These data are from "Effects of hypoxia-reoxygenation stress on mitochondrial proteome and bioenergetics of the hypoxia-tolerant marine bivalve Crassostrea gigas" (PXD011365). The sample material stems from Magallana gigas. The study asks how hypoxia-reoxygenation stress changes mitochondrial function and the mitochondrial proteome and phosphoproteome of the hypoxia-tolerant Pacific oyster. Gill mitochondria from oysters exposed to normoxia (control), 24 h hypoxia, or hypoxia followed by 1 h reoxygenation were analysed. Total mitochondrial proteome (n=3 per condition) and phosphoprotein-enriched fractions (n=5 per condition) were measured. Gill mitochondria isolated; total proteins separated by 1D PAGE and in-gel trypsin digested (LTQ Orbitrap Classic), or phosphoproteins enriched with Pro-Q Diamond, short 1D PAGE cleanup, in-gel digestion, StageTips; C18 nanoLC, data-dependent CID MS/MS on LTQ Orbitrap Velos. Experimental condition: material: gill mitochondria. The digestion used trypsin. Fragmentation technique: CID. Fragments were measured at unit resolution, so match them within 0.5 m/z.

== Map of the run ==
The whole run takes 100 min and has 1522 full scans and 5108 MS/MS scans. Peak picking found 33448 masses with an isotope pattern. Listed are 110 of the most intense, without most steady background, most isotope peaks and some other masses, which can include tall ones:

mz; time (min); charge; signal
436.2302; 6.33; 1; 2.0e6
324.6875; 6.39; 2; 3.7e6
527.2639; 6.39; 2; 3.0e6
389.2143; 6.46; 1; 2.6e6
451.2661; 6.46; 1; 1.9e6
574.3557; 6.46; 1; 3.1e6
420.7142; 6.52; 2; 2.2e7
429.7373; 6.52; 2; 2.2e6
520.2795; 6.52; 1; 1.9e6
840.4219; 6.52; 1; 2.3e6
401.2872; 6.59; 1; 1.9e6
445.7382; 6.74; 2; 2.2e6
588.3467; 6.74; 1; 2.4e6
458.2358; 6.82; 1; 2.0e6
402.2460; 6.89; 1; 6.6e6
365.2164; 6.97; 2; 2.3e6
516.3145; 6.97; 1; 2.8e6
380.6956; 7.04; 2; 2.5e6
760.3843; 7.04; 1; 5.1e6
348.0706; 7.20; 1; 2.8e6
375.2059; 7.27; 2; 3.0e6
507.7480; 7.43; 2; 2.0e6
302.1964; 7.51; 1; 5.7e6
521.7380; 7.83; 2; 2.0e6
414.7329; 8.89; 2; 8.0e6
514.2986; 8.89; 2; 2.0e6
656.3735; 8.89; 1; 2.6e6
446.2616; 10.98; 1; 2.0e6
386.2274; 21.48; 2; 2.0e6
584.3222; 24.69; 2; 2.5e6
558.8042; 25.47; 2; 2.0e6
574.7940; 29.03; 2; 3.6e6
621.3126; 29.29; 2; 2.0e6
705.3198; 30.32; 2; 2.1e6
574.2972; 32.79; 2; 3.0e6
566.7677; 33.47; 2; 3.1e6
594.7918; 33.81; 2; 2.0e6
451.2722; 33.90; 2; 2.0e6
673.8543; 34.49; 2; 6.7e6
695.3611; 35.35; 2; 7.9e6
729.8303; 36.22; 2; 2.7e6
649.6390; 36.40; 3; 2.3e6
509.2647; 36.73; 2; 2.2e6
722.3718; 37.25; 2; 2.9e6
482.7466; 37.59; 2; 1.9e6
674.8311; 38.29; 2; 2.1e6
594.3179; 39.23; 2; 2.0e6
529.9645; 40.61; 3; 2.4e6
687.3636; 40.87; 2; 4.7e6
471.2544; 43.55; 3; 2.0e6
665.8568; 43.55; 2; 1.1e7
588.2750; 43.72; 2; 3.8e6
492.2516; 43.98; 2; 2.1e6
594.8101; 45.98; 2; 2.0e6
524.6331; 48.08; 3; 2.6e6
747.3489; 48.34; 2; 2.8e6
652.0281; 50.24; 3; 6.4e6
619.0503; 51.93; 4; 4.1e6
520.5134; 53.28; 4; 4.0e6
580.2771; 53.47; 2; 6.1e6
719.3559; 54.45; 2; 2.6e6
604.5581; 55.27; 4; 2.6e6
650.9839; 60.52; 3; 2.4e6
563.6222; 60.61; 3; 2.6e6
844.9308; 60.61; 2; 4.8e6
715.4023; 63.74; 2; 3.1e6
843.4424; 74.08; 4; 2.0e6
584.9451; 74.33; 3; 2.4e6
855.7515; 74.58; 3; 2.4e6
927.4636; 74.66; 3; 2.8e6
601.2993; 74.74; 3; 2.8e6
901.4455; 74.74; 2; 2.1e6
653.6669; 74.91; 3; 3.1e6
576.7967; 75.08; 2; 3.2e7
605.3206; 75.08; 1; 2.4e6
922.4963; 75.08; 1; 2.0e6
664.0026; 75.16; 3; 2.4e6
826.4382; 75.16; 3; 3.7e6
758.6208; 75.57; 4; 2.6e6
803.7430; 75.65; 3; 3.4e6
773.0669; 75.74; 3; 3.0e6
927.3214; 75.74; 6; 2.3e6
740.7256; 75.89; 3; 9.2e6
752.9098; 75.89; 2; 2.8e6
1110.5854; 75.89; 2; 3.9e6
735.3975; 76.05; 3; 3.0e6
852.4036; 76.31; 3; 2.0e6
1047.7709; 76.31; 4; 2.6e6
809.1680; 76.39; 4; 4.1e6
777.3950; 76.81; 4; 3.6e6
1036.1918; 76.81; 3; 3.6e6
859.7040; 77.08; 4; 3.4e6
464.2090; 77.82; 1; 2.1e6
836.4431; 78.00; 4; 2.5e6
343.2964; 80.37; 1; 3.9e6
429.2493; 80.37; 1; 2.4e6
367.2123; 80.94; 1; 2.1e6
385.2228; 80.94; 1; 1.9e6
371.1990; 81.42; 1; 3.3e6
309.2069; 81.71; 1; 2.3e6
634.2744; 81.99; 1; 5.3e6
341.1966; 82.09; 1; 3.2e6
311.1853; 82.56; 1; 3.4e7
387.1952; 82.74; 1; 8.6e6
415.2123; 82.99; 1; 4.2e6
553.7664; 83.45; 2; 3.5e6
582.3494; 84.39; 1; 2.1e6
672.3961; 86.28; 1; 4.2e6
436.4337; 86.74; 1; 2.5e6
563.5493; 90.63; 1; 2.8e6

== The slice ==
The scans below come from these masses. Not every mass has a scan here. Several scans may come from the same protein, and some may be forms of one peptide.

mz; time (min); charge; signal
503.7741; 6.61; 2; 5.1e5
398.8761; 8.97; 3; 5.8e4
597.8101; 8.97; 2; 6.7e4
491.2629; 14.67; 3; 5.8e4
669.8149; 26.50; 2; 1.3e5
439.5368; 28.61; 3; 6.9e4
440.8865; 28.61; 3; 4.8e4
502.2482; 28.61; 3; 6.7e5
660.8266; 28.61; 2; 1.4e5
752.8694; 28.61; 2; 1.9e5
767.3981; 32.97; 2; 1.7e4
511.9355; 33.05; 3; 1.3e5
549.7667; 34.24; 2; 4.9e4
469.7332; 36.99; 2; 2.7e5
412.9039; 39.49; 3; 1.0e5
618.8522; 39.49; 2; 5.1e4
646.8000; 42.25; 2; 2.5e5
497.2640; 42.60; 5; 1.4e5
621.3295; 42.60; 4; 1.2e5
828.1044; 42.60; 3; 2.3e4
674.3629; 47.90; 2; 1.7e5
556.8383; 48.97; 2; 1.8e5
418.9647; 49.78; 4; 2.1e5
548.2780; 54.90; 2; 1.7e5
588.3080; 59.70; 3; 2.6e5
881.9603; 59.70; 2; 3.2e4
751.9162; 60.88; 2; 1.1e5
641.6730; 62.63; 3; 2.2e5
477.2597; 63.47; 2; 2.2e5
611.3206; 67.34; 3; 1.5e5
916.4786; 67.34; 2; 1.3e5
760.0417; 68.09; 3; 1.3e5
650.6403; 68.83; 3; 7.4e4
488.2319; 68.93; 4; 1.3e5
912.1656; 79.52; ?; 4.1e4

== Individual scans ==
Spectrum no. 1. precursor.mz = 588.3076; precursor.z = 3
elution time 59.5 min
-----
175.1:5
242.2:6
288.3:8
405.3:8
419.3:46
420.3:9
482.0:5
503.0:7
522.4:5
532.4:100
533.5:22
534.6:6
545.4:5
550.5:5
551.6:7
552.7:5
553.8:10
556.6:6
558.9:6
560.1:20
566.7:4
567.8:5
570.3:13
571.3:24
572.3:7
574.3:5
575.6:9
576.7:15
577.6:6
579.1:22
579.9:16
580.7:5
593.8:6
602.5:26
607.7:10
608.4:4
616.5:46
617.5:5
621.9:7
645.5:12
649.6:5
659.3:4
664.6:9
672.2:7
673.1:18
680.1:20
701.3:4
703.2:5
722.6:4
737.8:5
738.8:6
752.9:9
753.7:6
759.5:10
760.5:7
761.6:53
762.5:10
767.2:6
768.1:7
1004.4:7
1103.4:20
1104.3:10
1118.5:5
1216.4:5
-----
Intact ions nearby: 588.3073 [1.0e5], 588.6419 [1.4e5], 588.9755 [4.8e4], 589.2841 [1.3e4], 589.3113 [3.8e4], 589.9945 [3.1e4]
Peptide call: LKYPEEDENILMLR - firm
Source protein: Dynein axonemal heavy chain 12 (A0A8W8L293, Magallana gigas)
Fragment ions: y1 at 175.1 | b2 at 242.2 | y2 at 288.3 | b3 at 405.3 | y3 at 419.3 | y3 M+1 at 420.3 | y4 at 532.4 | y4 M+1 at 533.5 | b9(2+) at 560.1 | b10-H2O(2+) or b10-NH3(2+) at 607.7 | b10(2+) at 616.5 | y5 at 645.5 | b11(2+) at 673.1 | y11(2+) at 680.1 | y6 at 759.5 | y12(2+) at 761.6 | b8 at 1004.4 | b9 at 1118.5

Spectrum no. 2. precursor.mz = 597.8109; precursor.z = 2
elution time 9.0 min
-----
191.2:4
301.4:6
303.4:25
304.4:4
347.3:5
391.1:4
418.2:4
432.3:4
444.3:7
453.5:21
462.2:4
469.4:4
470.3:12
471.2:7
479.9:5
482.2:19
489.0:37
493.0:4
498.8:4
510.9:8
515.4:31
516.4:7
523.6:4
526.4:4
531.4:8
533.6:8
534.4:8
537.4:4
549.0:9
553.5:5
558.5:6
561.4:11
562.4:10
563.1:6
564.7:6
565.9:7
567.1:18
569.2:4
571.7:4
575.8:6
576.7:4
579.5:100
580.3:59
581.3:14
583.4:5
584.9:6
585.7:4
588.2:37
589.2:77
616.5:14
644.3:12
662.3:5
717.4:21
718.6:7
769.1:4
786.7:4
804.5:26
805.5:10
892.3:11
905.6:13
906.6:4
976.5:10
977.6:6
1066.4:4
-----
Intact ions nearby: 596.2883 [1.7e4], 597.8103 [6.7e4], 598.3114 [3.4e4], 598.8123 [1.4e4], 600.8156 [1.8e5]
Peptide call: AFATSTTPDRK - firm
Source protein: Dynein axonemal heavy chain 12 (A0A8W8L293, Magallana gigas)
Fragment ions: a2 at 191.2 | y2 at 303.4 | y3 at 418.2 | y8(2+) at 453.5 | y9(2+) at 489.0 | y4 at 515.4 | y4 M+1 at 516.4 | b6-H2O at 561.4 | b6 at 579.5 | prec-H2O(2+) at 589.2 | y5 at 616.5 | b7-H2O at 662.3 | y6 at 717.4 | y6 M+1 at 718.6 | y7 at 804.5 | y7 M+1 at 805.5 | b9 at 892.3 | y8 at 905.6 | y8 M+1 at 906.6 | y9 at 976.5 | y9 M+1 at 977.6

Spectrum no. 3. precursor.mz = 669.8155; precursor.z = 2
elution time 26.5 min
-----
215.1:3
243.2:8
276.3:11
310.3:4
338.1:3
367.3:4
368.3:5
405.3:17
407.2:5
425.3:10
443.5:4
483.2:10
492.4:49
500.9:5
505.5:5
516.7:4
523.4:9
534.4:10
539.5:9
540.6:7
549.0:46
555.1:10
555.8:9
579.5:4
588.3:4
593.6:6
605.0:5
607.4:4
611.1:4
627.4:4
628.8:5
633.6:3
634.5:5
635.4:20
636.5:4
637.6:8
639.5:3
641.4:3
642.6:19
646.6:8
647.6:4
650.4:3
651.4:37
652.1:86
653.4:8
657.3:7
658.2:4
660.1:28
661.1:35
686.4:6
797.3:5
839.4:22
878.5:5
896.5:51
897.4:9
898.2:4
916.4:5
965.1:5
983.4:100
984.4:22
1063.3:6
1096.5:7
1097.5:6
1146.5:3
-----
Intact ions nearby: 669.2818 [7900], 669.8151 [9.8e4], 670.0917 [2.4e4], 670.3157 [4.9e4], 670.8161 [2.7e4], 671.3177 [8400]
Peptide call: ELISGGM[Oxidation]TEETR - firm
Source protein: Dynein axonemal heavy chain 12 (A0A8W8L293, Magallana gigas)
Fragment ions: b2 at 243.2 | y2 at 276.3 | y3 at 405.3 | b4-H2O at 425.3 | y9(2+) at 492.4 | y4 at 534.4 | y10(2+) at 549.0 | y5 at 635.4 | y5 M+1 at 636.5 | prec-H2O(2+) at 661.1 | b7-H2O at 686.4 | y7 at 839.4 | y8-H2O at 878.5 | y8 at 896.5 | y8 M+1 at 897.4 | b9-H2O at 916.4 | y9 at 983.4 | y9 M+1 at 984.4 | y10 at 1096.5 | y10 M+1 at 1097.5

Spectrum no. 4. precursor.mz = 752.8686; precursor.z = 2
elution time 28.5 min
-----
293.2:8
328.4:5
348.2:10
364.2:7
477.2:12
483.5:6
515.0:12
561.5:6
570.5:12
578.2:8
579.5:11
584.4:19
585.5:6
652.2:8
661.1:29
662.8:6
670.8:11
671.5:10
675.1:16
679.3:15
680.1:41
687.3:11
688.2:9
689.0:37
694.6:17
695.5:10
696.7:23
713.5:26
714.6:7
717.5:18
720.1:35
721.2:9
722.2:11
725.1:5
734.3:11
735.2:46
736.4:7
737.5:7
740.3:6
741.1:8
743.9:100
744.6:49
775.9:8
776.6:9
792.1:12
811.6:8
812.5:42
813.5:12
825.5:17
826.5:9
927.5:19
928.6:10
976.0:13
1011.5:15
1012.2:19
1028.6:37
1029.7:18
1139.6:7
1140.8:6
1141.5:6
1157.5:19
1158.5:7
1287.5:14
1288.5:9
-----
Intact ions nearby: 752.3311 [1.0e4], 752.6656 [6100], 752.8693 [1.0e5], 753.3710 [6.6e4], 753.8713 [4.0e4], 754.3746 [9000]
Peptide call: [Acetyl]-AAYETDVETHKAK - firm
Source protein: Transporter (A0A8W8I280, Magallana gigas)
Fragment ions: y3-H2O at 328.4 | b3 at 348.2 | b4 at 477.2 | y4 at 483.5 | y9(2+) at 515.0 | y10-H2O(2+) at 570.5 | b5 at 578.2 | y10(2+) at 579.5 | y5 at 584.4 | y5 M+1 at 585.5 | y11(2+) at 661.1 | b12(2+) at 680.1 | y12(2+) at 696.7 | y6 at 713.5 | y6 M+1 at 714.6 | prec-H2O(2+) at 743.9 | y7 at 812.5 | y7 M+1 at 813.5 | y8 at 927.5 | y8 M+1 at 928.6 | y9 at 1028.6 | y9 M+1 at 1029.7 | y10-H2O at 1139.6 | y10-H2O M+1 at 1140.8 | b10-H2O at 1141.5 | y10 at 1157.5 | y10 M+1 at 1158.5 | b11 at 1287.5 | b11 M+1 at 1288.5

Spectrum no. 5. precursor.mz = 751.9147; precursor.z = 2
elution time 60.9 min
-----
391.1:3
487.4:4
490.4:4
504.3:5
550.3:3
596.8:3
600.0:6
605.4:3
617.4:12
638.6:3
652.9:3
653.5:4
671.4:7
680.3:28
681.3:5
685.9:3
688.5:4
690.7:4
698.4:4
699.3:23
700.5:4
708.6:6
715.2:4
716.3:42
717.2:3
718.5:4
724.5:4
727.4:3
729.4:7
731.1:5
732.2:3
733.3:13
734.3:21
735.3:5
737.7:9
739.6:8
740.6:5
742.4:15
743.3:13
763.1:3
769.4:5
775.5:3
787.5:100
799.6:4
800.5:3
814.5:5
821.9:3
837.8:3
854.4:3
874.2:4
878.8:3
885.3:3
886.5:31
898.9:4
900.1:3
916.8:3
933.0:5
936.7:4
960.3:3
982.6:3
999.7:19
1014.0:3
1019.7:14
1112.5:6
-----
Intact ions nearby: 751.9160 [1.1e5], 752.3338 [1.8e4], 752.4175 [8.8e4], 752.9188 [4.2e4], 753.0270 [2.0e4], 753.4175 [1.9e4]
Peptide call: FNEILVPTVDTVR - tentative; else FNEIIVPTVDTVR - tentative
Leucine and isoleucine cannot be told apart here.
Source protein: Dynein axonemal heavy chain 12 (A0A8W8L293, Magallana gigas)
Fragment ions (first sequence): b3 at 391.1 | b4-NH3 at 487.4 | y4 at 490.4 | b4 at 504.3 | b5 at 617.4 | b6-H2O at 698.4 | b6-NH3 at 699.3 | b6-NH3 M+1 at 700.5 | b6 at 716.3 | b6 M+1 at 717.2 | y7-H2O at 769.4 | y7 at 787.5 | y8 at 886.5 | y9-NH3 at 982.6 | y9 at 999.7

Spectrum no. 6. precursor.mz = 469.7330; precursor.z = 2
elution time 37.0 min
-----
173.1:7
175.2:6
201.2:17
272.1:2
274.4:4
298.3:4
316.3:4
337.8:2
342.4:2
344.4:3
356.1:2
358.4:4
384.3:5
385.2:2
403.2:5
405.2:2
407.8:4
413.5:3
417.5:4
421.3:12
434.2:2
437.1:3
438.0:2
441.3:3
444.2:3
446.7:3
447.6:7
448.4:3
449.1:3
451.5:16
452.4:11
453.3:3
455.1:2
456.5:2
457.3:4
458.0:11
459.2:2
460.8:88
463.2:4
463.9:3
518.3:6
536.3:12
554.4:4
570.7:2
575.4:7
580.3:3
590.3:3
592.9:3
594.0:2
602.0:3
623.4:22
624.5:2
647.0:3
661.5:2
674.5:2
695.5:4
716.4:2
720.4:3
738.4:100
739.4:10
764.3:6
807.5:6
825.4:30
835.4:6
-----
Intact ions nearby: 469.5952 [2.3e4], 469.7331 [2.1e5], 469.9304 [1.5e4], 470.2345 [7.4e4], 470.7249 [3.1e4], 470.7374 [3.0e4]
Peptide call: LSDSDFVR - firm
Source protein: Dynein axonemal heavy chain 12 (A0A8W8L293, Magallana gigas)
Fragment ions: y1 at 175.2 | b2 at 201.2 | y2 at 274.4 | b3-H2O at 298.3 | b3 at 316.3 | b4 at 403.2 | y3 at 421.3 | prec-H2O(2+) at 460.8 | b5 at 518.3 | y4 at 536.3 | y5 at 623.4 | y5 M+1 at 624.5 | y6-H2O at 720.4 | y6 at 738.4 | y6 M+1 at 739.4 | y7-H2O at 807.5 | y7 at 825.4

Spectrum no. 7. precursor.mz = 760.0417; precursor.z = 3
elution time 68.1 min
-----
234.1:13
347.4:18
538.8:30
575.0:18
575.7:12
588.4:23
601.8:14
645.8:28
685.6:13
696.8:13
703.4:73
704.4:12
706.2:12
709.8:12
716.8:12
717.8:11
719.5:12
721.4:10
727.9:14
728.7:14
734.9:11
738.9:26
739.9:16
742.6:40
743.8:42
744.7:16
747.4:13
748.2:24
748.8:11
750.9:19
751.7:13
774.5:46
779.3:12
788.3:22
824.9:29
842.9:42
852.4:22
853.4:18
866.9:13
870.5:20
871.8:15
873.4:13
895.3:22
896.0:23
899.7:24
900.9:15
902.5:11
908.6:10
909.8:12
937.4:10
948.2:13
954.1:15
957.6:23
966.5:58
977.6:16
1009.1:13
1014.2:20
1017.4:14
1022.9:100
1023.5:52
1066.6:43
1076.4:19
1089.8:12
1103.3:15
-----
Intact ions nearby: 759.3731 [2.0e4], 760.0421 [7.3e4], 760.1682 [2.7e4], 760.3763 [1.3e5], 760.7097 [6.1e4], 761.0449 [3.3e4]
Peptide call: ASSGGGKSTDEVVDDVAQDILSK - firm
Source protein: Dynein axonemal heavy chain 12 (A0A8W8L293, Magallana gigas)
Fragment ions: y2 at 234.1 | y3 at 347.4 | b12(2+) at 538.8 | b13(2+) at 588.4 | y11(2+) at 601.8 | b14(2+) at 645.8 | y6 at 703.4 | y6 M+1 at 704.4 | b16-H2O(2+) at 743.8 | y7 at 774.5 | b17(2+) at 788.3 | b18(2+) at 852.4 | y8 at 873.4 | b20-H2O(2+) at 957.6 | b20(2+) at 966.5 | y20(2+) at 1017.4 | b21(2+) at 1022.9 | b22(2+) at 1066.6 | b12 at 1076.4

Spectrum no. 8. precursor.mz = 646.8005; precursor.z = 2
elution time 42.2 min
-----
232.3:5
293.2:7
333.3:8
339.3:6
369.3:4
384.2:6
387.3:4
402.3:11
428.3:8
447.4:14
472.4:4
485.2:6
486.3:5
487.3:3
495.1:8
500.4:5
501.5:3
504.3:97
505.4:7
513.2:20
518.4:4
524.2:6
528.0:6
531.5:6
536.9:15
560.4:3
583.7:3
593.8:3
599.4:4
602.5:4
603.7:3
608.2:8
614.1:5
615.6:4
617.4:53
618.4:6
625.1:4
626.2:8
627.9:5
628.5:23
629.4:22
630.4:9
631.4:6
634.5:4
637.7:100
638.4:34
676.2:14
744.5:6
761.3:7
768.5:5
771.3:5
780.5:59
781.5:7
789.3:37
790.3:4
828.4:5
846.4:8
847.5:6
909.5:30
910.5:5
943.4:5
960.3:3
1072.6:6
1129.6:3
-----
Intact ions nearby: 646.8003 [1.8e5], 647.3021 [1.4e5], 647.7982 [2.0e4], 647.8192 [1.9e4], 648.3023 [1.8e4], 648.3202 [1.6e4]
Peptide call: YGYEYLGNTGR - firm
Source protein: Dynein axonemal heavy chain 12 (A0A8W8L293, Magallana gigas)
Fragment ions: y2 at 232.3 | y3 at 333.3 | b3 at 384.2 | y4 at 447.4 | a4 at 485.2 | y5 at 504.3 | y5 M+1 at 505.4 | b4 at 513.2 | y9(2+) at 536.9 | y6-H2O at 599.4 | y6 at 617.4 | y6 M+1 at 618.4 | prec-H2O(2+) at 637.7 | b5 at 676.2 | y7 at 780.5 | y7 M+1 at 781.5 | b6 at 789.3 | b6 M+1 at 790.3 | b7-H2O at 828.4 | b7 at 846.4 | y8 at 909.5 | y8 M+1 at 910.5 | b8-NH3 at 943.4 | y9 at 1072.6 | y10 at 1129.6

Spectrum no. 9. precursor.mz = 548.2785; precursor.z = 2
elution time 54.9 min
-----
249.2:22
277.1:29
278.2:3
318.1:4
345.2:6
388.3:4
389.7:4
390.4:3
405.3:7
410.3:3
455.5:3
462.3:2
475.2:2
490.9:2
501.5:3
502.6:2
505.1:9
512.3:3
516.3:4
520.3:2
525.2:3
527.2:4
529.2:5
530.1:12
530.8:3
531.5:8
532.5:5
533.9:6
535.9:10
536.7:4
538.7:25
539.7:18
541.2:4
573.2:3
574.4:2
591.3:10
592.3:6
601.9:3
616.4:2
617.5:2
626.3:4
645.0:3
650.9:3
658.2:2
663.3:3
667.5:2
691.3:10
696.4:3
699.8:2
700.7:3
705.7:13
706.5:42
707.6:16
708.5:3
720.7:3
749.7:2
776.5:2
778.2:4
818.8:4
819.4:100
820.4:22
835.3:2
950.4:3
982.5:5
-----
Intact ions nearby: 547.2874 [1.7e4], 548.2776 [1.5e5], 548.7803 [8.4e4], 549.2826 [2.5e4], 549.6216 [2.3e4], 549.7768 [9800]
Peptide call: LYLDWSGNK - firm
Source protein: Dynein axonemal heavy chain 12 (A0A8W8L293, Magallana gigas)
Fragment ions: a2 at 249.2 | b2 at 277.1 | y3 at 318.1 | b4 at 505.1 | y5-H2O at 573.2 | y5 at 591.3 | a5 at 663.3 | b5 at 691.3 | y6 at 706.5 | y6 M+1 at 707.6 | y7 at 819.4 | y7 M+1 at 820.4 | b7 at 835.3 | y8 at 982.5

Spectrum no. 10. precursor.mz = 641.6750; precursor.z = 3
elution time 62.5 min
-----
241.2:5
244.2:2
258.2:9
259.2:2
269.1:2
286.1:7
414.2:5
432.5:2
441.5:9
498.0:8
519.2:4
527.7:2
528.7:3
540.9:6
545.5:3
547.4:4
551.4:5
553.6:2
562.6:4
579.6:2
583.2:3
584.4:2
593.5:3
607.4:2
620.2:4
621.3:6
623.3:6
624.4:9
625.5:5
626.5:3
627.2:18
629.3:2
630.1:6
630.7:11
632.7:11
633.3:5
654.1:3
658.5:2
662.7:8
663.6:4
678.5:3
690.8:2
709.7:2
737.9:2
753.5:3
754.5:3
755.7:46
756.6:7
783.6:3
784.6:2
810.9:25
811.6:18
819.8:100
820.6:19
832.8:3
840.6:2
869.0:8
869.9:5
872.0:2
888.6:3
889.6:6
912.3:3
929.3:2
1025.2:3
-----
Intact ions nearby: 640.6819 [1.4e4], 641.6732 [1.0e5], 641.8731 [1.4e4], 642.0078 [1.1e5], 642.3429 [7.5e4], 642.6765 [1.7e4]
Peptide call: WVQWAEEIKDSPPIPK - firm
Source protein: Dynein axonemal heavy chain 12 (A0A8W8L293, Magallana gigas)
Fragment ions: y2 at 244.2 | a2 at 258.2 | b2 at 286.1 | b3 at 414.2 | y8(2+) at 441.5 | y5 at 551.4 | y11(2+) at 627.2 | y12(2+) at 662.7 | y7 at 753.5 | y13(2+) at 755.7 | y14-NH3(2+) or y14-H2O(2+) at 810.9 | y14(2+) at 819.8 | y15(2+) at 869.0 | b7 at 929.3

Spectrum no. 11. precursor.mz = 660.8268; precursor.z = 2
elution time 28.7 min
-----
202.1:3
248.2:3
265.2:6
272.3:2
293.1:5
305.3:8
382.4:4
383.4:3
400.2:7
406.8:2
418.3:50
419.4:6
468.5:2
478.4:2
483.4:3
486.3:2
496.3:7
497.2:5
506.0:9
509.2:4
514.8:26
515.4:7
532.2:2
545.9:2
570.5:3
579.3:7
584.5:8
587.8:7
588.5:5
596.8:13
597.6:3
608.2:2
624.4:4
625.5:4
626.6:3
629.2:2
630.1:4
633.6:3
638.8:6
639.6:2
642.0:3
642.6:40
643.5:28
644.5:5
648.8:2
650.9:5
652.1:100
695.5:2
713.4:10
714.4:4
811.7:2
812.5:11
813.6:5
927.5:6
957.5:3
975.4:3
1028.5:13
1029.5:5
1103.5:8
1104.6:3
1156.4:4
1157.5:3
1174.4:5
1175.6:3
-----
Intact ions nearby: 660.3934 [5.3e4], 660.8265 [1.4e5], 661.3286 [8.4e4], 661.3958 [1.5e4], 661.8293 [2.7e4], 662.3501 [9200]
Against scan 4, this peptide measures about 184.08 Da lighter. The two peak together, so the shorter may have broken off the longer in the ion source. The peaks in common include that scan's y4, y5, y6, y7, y8, y9 and y9(2+). Moved by the same mass: scan 4's b4 to 293.1 (b2 here), b11 to 1103.5 (b9 here).
Peptide call: YETDVETHKAK - firm
Source protein: Transporter (A0A8W8I280, Magallana gigas)
Fragment ions: a2 at 265.2 | b2 at 293.1 | y7(2+) at 406.8 | y4 at 483.4 | y9-H2O(2+) at 506.0 | b4 at 509.2 | y9(2+) at 514.8 | y5 at 584.5 | b5 at 608.2 | prec-H2O(2+) at 652.1 | y6-H2O at 695.5 | y6 at 713.4 | y6 M+1 at 714.4 | y7 at 812.5 | y7 M+1 at 813.6 | y8 at 927.5 | b8-H2O at 957.5 | b8 at 975.4 | y9 at 1028.5 | y9 M+1 at 1029.5 | b9 at 1103.5 | b9 M+1 at 1104.6

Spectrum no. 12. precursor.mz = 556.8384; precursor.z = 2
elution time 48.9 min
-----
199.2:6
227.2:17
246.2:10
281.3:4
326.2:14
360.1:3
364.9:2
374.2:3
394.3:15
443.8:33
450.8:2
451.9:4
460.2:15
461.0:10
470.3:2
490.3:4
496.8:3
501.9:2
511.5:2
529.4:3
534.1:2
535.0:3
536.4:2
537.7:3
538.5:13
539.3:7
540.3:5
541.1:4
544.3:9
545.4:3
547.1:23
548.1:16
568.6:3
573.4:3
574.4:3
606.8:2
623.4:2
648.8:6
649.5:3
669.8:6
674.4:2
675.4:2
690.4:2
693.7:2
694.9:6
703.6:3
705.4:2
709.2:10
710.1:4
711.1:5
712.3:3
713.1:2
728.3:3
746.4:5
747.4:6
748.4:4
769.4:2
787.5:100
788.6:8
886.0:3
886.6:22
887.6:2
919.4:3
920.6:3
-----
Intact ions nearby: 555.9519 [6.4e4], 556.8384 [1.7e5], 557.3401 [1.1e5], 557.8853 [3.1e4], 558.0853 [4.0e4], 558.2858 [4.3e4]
Peptide call: LIVPTVDTVR - speculative; else ILVPTVDTVR - speculative; else IIVPTVDTVR - speculative
Leucine and isoleucine cannot be told apart here.
Source protein: Dynein axonemal heavy chain 12 (A0A8W8L293, Magallana gigas)
Fragment ions (first sequence): a2 at 199.2 | b2 at 227.2 | b3 at 326.2 | y7(2+) at 394.3 | y8(2+) at 443.8 | y4 at 490.3 | b6 at 623.4 | y6 at 690.4 | y7-H2O at 769.4 | y7 at 787.5 | y7 M+1 at 788.6 | y8 at 886.6 | y8 M+1 at 887.6 | b9-H2O at 920.6

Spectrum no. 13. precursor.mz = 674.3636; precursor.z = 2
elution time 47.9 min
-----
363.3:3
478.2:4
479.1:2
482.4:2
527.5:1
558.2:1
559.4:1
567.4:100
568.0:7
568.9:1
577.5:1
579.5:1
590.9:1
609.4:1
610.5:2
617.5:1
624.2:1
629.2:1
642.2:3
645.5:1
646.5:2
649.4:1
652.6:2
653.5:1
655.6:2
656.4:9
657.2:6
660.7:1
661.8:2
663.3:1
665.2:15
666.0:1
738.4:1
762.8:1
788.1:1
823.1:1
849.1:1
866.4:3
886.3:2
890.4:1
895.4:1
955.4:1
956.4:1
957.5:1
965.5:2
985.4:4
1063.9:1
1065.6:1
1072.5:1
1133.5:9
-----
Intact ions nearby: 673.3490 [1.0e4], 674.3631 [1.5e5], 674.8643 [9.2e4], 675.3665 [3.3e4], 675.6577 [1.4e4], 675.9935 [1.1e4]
Peptide call: ITPAVQEFVSEK - firm
Source protein: Dynein axonemal heavy chain 12 (A0A8W8L293, Magallana gigas)
Fragment ions: y3 at 363.3 | y10(2+) at 567.4 | b6 at 610.5 | prec-H2O(2+) at 665.2 | y7 at 866.4 | b9 at 985.4 | y10 at 1133.5

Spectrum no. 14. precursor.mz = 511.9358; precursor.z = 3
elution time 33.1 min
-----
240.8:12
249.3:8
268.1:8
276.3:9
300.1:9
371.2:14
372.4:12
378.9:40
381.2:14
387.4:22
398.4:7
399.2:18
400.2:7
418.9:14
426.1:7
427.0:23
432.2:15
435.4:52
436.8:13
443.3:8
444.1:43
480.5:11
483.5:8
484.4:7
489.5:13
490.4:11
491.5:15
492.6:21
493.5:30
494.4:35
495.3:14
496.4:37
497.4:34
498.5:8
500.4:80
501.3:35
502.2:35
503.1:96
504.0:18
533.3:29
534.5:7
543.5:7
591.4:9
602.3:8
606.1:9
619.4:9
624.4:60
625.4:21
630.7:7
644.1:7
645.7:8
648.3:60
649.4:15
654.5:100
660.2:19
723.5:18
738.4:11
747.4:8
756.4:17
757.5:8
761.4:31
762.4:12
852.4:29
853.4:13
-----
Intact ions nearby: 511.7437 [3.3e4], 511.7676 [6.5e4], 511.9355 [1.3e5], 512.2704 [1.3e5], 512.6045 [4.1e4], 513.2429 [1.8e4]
Peptide call: KRPDFELDTTSPK - firm
Source protein: U2 snRNP-associated SURP motif-containing protein (CGI_10025795, K1QKS9, Magallana gigas)
Fragment ions: b4(2+) at 249.3 | b2-NH3 at 268.1 | y7(2+) at 381.2 | b6(2+) at 387.4 | y4 at 432.2 | b7(2+) at 444.1 | y5 at 533.3 | y5 M+1 at 534.5 | b10(2+) at 602.3 | b11(2+) at 645.7 | y6 at 648.3 | y6 M+1 at 649.4 | y7 at 761.4 | y7 M+1 at 762.4

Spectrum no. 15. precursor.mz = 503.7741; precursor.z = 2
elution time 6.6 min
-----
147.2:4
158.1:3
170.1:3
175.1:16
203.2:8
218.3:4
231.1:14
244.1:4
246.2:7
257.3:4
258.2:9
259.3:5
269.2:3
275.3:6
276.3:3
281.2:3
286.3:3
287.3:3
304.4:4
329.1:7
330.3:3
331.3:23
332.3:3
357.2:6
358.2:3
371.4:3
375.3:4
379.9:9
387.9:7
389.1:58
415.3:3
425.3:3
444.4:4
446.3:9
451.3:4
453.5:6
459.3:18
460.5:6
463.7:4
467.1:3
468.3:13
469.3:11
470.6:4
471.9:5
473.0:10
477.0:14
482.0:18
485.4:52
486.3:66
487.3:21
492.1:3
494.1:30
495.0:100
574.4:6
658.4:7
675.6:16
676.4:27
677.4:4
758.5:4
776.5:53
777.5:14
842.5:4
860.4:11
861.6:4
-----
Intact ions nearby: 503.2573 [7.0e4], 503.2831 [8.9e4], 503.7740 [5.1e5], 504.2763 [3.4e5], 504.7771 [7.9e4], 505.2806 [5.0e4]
Peptide call: TETTKDLAK - firm
Source protein: Dynein axonemal heavy chain 12 (A0A8W8L293, Magallana gigas)
Fragment ions: y1 at 147.2 | a2 at 203.2 | b2 at 231.1 | y3 at 331.3 | y7-H2O(2+) at 379.9 | y7(2+) at 389.1 | b4-H2O at 415.3 | y4 at 446.3 | prec-H2O(2+) at 495.0 | y5 at 574.4 | y6 at 675.6 | b6 at 676.4 | b6 M+1 at 677.4 | y7-H2O at 758.5 | y7 at 776.5 | y7 M+1 at 777.5 | b8-H2O at 842.5 | b8 at 860.4 | b8 M+1 at 861.6

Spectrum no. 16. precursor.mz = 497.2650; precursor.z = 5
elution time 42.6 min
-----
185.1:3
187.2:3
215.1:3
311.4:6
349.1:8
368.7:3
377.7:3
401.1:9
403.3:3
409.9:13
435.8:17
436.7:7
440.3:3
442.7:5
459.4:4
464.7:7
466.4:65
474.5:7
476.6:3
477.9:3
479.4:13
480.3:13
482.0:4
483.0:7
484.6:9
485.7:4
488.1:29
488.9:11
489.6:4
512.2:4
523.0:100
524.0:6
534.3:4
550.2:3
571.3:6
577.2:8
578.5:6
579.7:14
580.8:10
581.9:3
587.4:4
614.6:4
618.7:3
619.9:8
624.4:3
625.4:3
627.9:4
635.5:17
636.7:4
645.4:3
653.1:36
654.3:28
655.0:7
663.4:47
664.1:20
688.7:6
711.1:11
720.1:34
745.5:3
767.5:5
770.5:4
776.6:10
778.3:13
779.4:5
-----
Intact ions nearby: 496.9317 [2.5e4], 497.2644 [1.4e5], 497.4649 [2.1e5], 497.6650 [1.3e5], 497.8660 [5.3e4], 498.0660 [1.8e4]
Peptide call: ERPELEEEKNALIIQSADNKR - firm
Source protein: Dynein axonemal heavy chain 12 (A0A8W8L293, Magallana gigas)
Fragment ions: y7(2+) at 409.9 | y8(2+) at 466.4 | b4 at 512.2 | y9(2+) at 523.0 | y10(2+) at 579.7 | b11(2+) at 663.4 | b12-H2O(2+) at 711.1 | b12(2+) at 720.1 | b13(2+) at 776.6

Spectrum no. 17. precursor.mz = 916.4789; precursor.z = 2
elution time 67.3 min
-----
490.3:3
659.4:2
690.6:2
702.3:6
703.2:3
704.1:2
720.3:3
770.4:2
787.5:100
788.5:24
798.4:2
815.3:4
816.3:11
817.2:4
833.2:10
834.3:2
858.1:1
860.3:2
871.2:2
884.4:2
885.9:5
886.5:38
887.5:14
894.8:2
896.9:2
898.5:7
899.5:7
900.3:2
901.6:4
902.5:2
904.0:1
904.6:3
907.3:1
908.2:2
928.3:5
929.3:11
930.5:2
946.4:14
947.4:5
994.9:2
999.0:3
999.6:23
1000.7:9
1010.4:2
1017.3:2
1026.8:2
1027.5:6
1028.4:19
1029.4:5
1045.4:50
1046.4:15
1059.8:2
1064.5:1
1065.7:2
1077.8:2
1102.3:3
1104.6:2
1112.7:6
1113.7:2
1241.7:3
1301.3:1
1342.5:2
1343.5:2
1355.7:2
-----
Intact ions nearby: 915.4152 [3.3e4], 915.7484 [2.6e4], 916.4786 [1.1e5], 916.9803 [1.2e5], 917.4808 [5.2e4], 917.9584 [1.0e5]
Peptide call: EAEFNEIIVPTVDTVR - firm
Source protein: Dynein axonemal heavy chain 12 (A0A8W8L293, Magallana gigas)
Fragment ions: y4 at 490.3 | b6-H2O at 702.3 | b6 at 720.3 | y7 at 787.5 | y7 M+1 at 788.5 | b7-H2O at 815.3 | b7-NH3 at 816.3 | b7-NH3 M+1 at 817.2 | y8 at 886.5 | y8 M+1 at 887.5 | b8-NH3 at 929.3 | b8-NH3 M+1 at 930.5 | b8 at 946.4 | b8 M+1 at 947.4 | y9 at 999.6 | y9 M+1 at 1000.7 | b9-H2O at 1027.5 | b9 at 1045.4 | b9 M+1 at 1046.4 | y10 at 1112.7 | y10 M+1 at 1113.7 | y11 at 1241.7

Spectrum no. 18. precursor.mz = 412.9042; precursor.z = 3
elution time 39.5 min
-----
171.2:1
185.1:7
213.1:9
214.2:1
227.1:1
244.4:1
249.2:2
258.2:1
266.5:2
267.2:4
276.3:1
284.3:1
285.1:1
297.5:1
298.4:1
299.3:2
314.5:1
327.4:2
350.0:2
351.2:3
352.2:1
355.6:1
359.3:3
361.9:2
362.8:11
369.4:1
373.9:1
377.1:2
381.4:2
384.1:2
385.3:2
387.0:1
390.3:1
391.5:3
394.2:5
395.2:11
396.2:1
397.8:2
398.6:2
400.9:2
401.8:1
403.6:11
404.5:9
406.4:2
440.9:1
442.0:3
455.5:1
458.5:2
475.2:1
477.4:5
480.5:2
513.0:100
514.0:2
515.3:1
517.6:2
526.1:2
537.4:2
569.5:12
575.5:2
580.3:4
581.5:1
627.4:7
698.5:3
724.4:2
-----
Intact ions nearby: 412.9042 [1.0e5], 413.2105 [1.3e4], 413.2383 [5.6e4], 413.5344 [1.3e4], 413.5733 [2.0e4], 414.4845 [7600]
Peptide call: VLAAALGDIHEK - firm
Source protein: Dynein axonemal heavy chain 12 (A0A8W8L293, Magallana gigas)
Fragment ions: a2 at 185.1 | b2 at 213.1 | y3-H2O at 395.2 | y3-H2O M+1 at 396.2 | b9-H2O(2+) at 403.6 | y9(2+) at 477.4 | y10(2+) at 513.0 | y4 at 526.1 | y11(2+) at 569.5 | y6 at 698.5

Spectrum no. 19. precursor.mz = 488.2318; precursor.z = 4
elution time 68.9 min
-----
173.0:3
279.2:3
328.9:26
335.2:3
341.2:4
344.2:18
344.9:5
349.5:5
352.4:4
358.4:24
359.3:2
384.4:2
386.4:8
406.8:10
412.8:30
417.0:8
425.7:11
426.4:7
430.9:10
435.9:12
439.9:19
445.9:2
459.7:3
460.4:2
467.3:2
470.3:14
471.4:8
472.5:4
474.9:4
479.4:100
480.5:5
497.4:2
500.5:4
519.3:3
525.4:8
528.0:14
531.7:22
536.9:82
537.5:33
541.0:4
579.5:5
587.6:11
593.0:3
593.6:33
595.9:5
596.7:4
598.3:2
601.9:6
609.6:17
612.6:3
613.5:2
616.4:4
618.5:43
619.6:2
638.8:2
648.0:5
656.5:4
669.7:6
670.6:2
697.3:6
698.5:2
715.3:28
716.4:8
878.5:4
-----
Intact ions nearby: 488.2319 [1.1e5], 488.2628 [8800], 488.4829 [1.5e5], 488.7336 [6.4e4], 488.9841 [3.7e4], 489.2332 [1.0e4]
Peptide call: DGWKEVYDSVDPFHQK - firm
Source protein: Dynein axonemal heavy chain 12 (A0A8W8L293, Magallana gigas)
Fragment ions: b2 at 173.0 | y5(2+) at 328.9 | b3-H2O at 341.2 | b6(2+) or y9(3+) at 358.4 | y10(3+) at 412.8 | y7(2+) at 435.9 | b7(2+) or y11-H2O(3+) at 439.9 | y8-H2O(2+) or b4-NH3 at 470.3 | y8(2+) at 479.4 | y13(3+) or b9-H2O(2+) at 531.7 | y9(2+) at 536.9 | y14(3+) at 593.6 | b5-H2O at 598.3 | b5 at 616.4 | y10(2+) at 618.5 | b11(2+) at 648.0 | b6-H2O at 697.3 | b6-H2O M+1 at 698.5 | b6 at 715.3 | b6 M+1 at 716.4 | b7 at 878.5

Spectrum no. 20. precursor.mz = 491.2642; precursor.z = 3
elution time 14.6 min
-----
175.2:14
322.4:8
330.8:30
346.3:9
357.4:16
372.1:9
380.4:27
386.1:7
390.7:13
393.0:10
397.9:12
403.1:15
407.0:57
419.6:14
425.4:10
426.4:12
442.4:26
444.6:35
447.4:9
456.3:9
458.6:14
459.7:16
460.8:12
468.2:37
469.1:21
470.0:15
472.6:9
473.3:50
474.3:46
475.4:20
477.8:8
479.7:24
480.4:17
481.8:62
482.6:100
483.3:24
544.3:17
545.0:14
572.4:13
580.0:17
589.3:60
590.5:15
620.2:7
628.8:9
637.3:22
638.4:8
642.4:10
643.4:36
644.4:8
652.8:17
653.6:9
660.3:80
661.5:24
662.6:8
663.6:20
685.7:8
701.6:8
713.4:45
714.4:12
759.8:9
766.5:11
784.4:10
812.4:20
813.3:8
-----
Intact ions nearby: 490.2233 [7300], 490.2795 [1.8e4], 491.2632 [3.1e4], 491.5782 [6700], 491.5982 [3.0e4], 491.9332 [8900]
Peptide call: VVKADEAVANEQAK - firm
Source protein: Dynein axonemal heavy chain 12 (A0A8W8L293, Magallana gigas)
Fragment ions: y6(2+) at 330.8 | y3 at 346.3 | b7(2+) at 357.4 | y7(2+) at 380.4 | b8-H2O(2+) at 397.9 | b8(2+) at 407.0 | b9(2+) at 442.4 | y9(2+) at 480.4 | y5 at 589.3 | y5 M+1 at 590.5 | y12(2+) at 637.3 | b6 or y6-H2O at 642.4 | y6 at 660.3 | y6 M+1 at 661.5 | b13(2+) at 663.6 | b7 at 713.4 | b7 M+1 at 714.4 | b8 at 812.4 | b8 M+1 at 813.3

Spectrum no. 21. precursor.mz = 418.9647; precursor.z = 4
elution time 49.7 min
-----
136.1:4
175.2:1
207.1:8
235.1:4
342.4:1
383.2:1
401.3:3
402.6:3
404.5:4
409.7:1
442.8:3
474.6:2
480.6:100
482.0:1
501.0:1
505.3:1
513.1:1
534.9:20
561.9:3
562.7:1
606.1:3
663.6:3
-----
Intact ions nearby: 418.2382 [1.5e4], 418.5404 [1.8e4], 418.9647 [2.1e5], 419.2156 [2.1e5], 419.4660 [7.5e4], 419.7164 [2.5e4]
Peptide call: AYLDADKAKDYFPR - good
Source protein: Transporter (A0A8W8I280, Magallana gigas)
Fragment ions: immonium Y at 136.1 | a2 at 207.1 | b2 at 235.1 | y3-H2O at 401.3 | y11(3+) at 442.8 | y12(3+) at 480.6 | y13(3+) at 534.9 | y10(2+) at 606.1 | y11(2+) at 663.6

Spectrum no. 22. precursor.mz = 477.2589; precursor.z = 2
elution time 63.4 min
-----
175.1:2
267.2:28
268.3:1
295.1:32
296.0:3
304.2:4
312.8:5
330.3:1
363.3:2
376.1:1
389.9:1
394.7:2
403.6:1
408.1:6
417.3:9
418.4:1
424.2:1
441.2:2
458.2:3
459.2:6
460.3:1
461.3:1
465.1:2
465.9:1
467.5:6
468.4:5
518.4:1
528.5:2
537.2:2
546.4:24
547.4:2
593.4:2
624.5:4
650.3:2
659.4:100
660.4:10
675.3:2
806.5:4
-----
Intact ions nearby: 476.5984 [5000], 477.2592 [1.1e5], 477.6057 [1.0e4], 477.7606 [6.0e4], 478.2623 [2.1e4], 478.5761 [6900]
Peptide call: FFLELER - firm
Source protein: Dynein axonemal heavy chain 12 (A0A8W8L293, Magallana gigas)
Fragment ions: y1 at 175.1 | a2 at 267.2 | b2 at 295.1 | y2 at 304.2 | b3 at 408.1 | y3 at 417.3 | y3 M+1 at 418.4 | b4 at 537.2 | y4 at 546.4 | y4 M+1 at 547.4 | b5 at 650.3 | y5 at 659.4 | y5 M+1 at 660.4 | y6 at 806.5

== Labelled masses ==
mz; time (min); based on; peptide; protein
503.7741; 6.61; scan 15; TETTKDLAK; Dynein axonemal heavy chain 12 (A0A8W8L293)
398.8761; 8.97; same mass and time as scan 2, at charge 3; AFATSTTPDRK; Dynein axonemal heavy chain 12 (A0A8W8L293)
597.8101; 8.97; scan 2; AFATSTTPDRK; Dynein axonemal heavy chain 12 (A0A8W8L293)
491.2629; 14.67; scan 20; VVKADEAVANEQAK; Dynein axonemal heavy chain 12 (A0A8W8L293)
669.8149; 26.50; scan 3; ELISGGM[Oxidation]TEETR; Dynein axonemal heavy chain 12 (A0A8W8L293)
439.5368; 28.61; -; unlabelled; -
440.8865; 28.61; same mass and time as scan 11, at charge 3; YETDVETHKAK; Transporter (A0A8W8I280)
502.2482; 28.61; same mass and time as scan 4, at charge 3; [Acetyl]-AAYETDVETHKAK; Transporter (A0A8W8I280)
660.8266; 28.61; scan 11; YETDVETHKAK; Transporter (A0A8W8I280)
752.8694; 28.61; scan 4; [Acetyl]-AAYETDVETHKAK; Transporter (A0A8W8I280)
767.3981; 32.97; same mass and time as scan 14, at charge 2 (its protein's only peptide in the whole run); KRPDFELDTTSPK; U2 snRNP-associated SURP motif-containing protein (K1QKS9) (rests on one peptide)
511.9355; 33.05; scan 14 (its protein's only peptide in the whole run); KRPDFELDTTSPK; U2 snRNP-associated SURP motif-containing protein (K1QKS9) (rests on one peptide)
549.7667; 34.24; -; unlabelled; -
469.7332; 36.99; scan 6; LSDSDFVR; Dynein axonemal heavy chain 12 (A0A8W8L293)
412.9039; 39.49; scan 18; VLAAALGDIHEK; Dynein axonemal heavy chain 12 (A0A8W8L293)
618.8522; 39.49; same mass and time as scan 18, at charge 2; VLAAALGDIHEK; Dynein axonemal heavy chain 12 (A0A8W8L293)
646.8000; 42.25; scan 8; YGYEYLGNTGR; Dynein axonemal heavy chain 12 (A0A8W8L293)
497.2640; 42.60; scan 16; ERPELEEEKNALIIQSADNKR; Dynein axonemal heavy chain 12 (A0A8W8L293)
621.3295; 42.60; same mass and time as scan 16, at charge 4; ERPELEEEKNALIIQSADNKR; Dynein axonemal heavy chain 12 (A0A8W8L293)
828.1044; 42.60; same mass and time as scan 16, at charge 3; ERPELEEEKNALIIQSADNKR; Dynein axonemal heavy chain 12 (A0A8W8L293)
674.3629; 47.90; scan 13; ITPAVQEFVSEK; Dynein axonemal heavy chain 12 (A0A8W8L293)
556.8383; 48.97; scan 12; LIVPTVDTVR (I or L uncertain); Dynein axonemal heavy chain 12 (A0A8W8L293)
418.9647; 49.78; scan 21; AYLDADKAKDYFPR; Transporter (A0A8W8I280)
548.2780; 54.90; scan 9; LYLDWSGNK; Dynein axonemal heavy chain 12 (A0A8W8L293)
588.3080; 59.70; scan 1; LKYPEEDENILMLR; Dynein axonemal heavy chain 12 (A0A8W8L293)
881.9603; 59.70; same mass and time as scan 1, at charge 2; LKYPEEDENILMLR; Dynein axonemal heavy chain 12 (A0A8W8L293)
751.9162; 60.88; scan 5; FNEILVPTVDTVR (I or L uncertain); Dynein axonemal heavy chain 12 (A0A8W8L293)
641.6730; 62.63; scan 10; WVQWAEEIKDSPPIPK; Dynein axonemal heavy chain 12 (A0A8W8L293)
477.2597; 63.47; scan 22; FFLELER; Dynein axonemal heavy chain 12 (A0A8W8L293)
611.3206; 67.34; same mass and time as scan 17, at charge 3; EAEFNEIIVPTVDTVR; Dynein axonemal heavy chain 12 (A0A8W8L293)
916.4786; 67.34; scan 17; EAEFNEIIVPTVDTVR; Dynein axonemal heavy chain 12 (A0A8W8L293)
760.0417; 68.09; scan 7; ASSGGGKSTDEVVDDVAQDILSK; Dynein axonemal heavy chain 12 (A0A8W8L293)
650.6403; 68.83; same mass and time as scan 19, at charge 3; DGWKEVYDSVDPFHQK; Dynein axonemal heavy chain 12 (A0A8W8L293)
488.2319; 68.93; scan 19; DGWKEVYDSVDPFHQK; Dynein axonemal heavy chain 12 (A0A8W8L293)
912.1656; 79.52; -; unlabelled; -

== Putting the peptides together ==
- Scans 1, 2, 3, 5, 6, 7, 8, 9, 10, 12, 13, 15, 16, 17, 18, 19, 20 and 22: 18 peptides of Dynein axonemal heavy chain 12 (A0A8W8L293, Magallana gigas). These scans cover residues 436-444, 1279-1289, 1324-1332, 1506-1519, 1610-1621, 1666-1676, 1866-1877, 1916-1947, 2537-2543, 2632-2645, 3004-3011, 3111-3131, 3341-3356, 3382-3393 and 3728-3750 of its 4015 residues.
- Scans 4, 11 and 21: 3 peptides of Transporter (A0A8W8I280, Magallana gigas). These scans cover residues 2-14 and 204-217 of its 674 residues.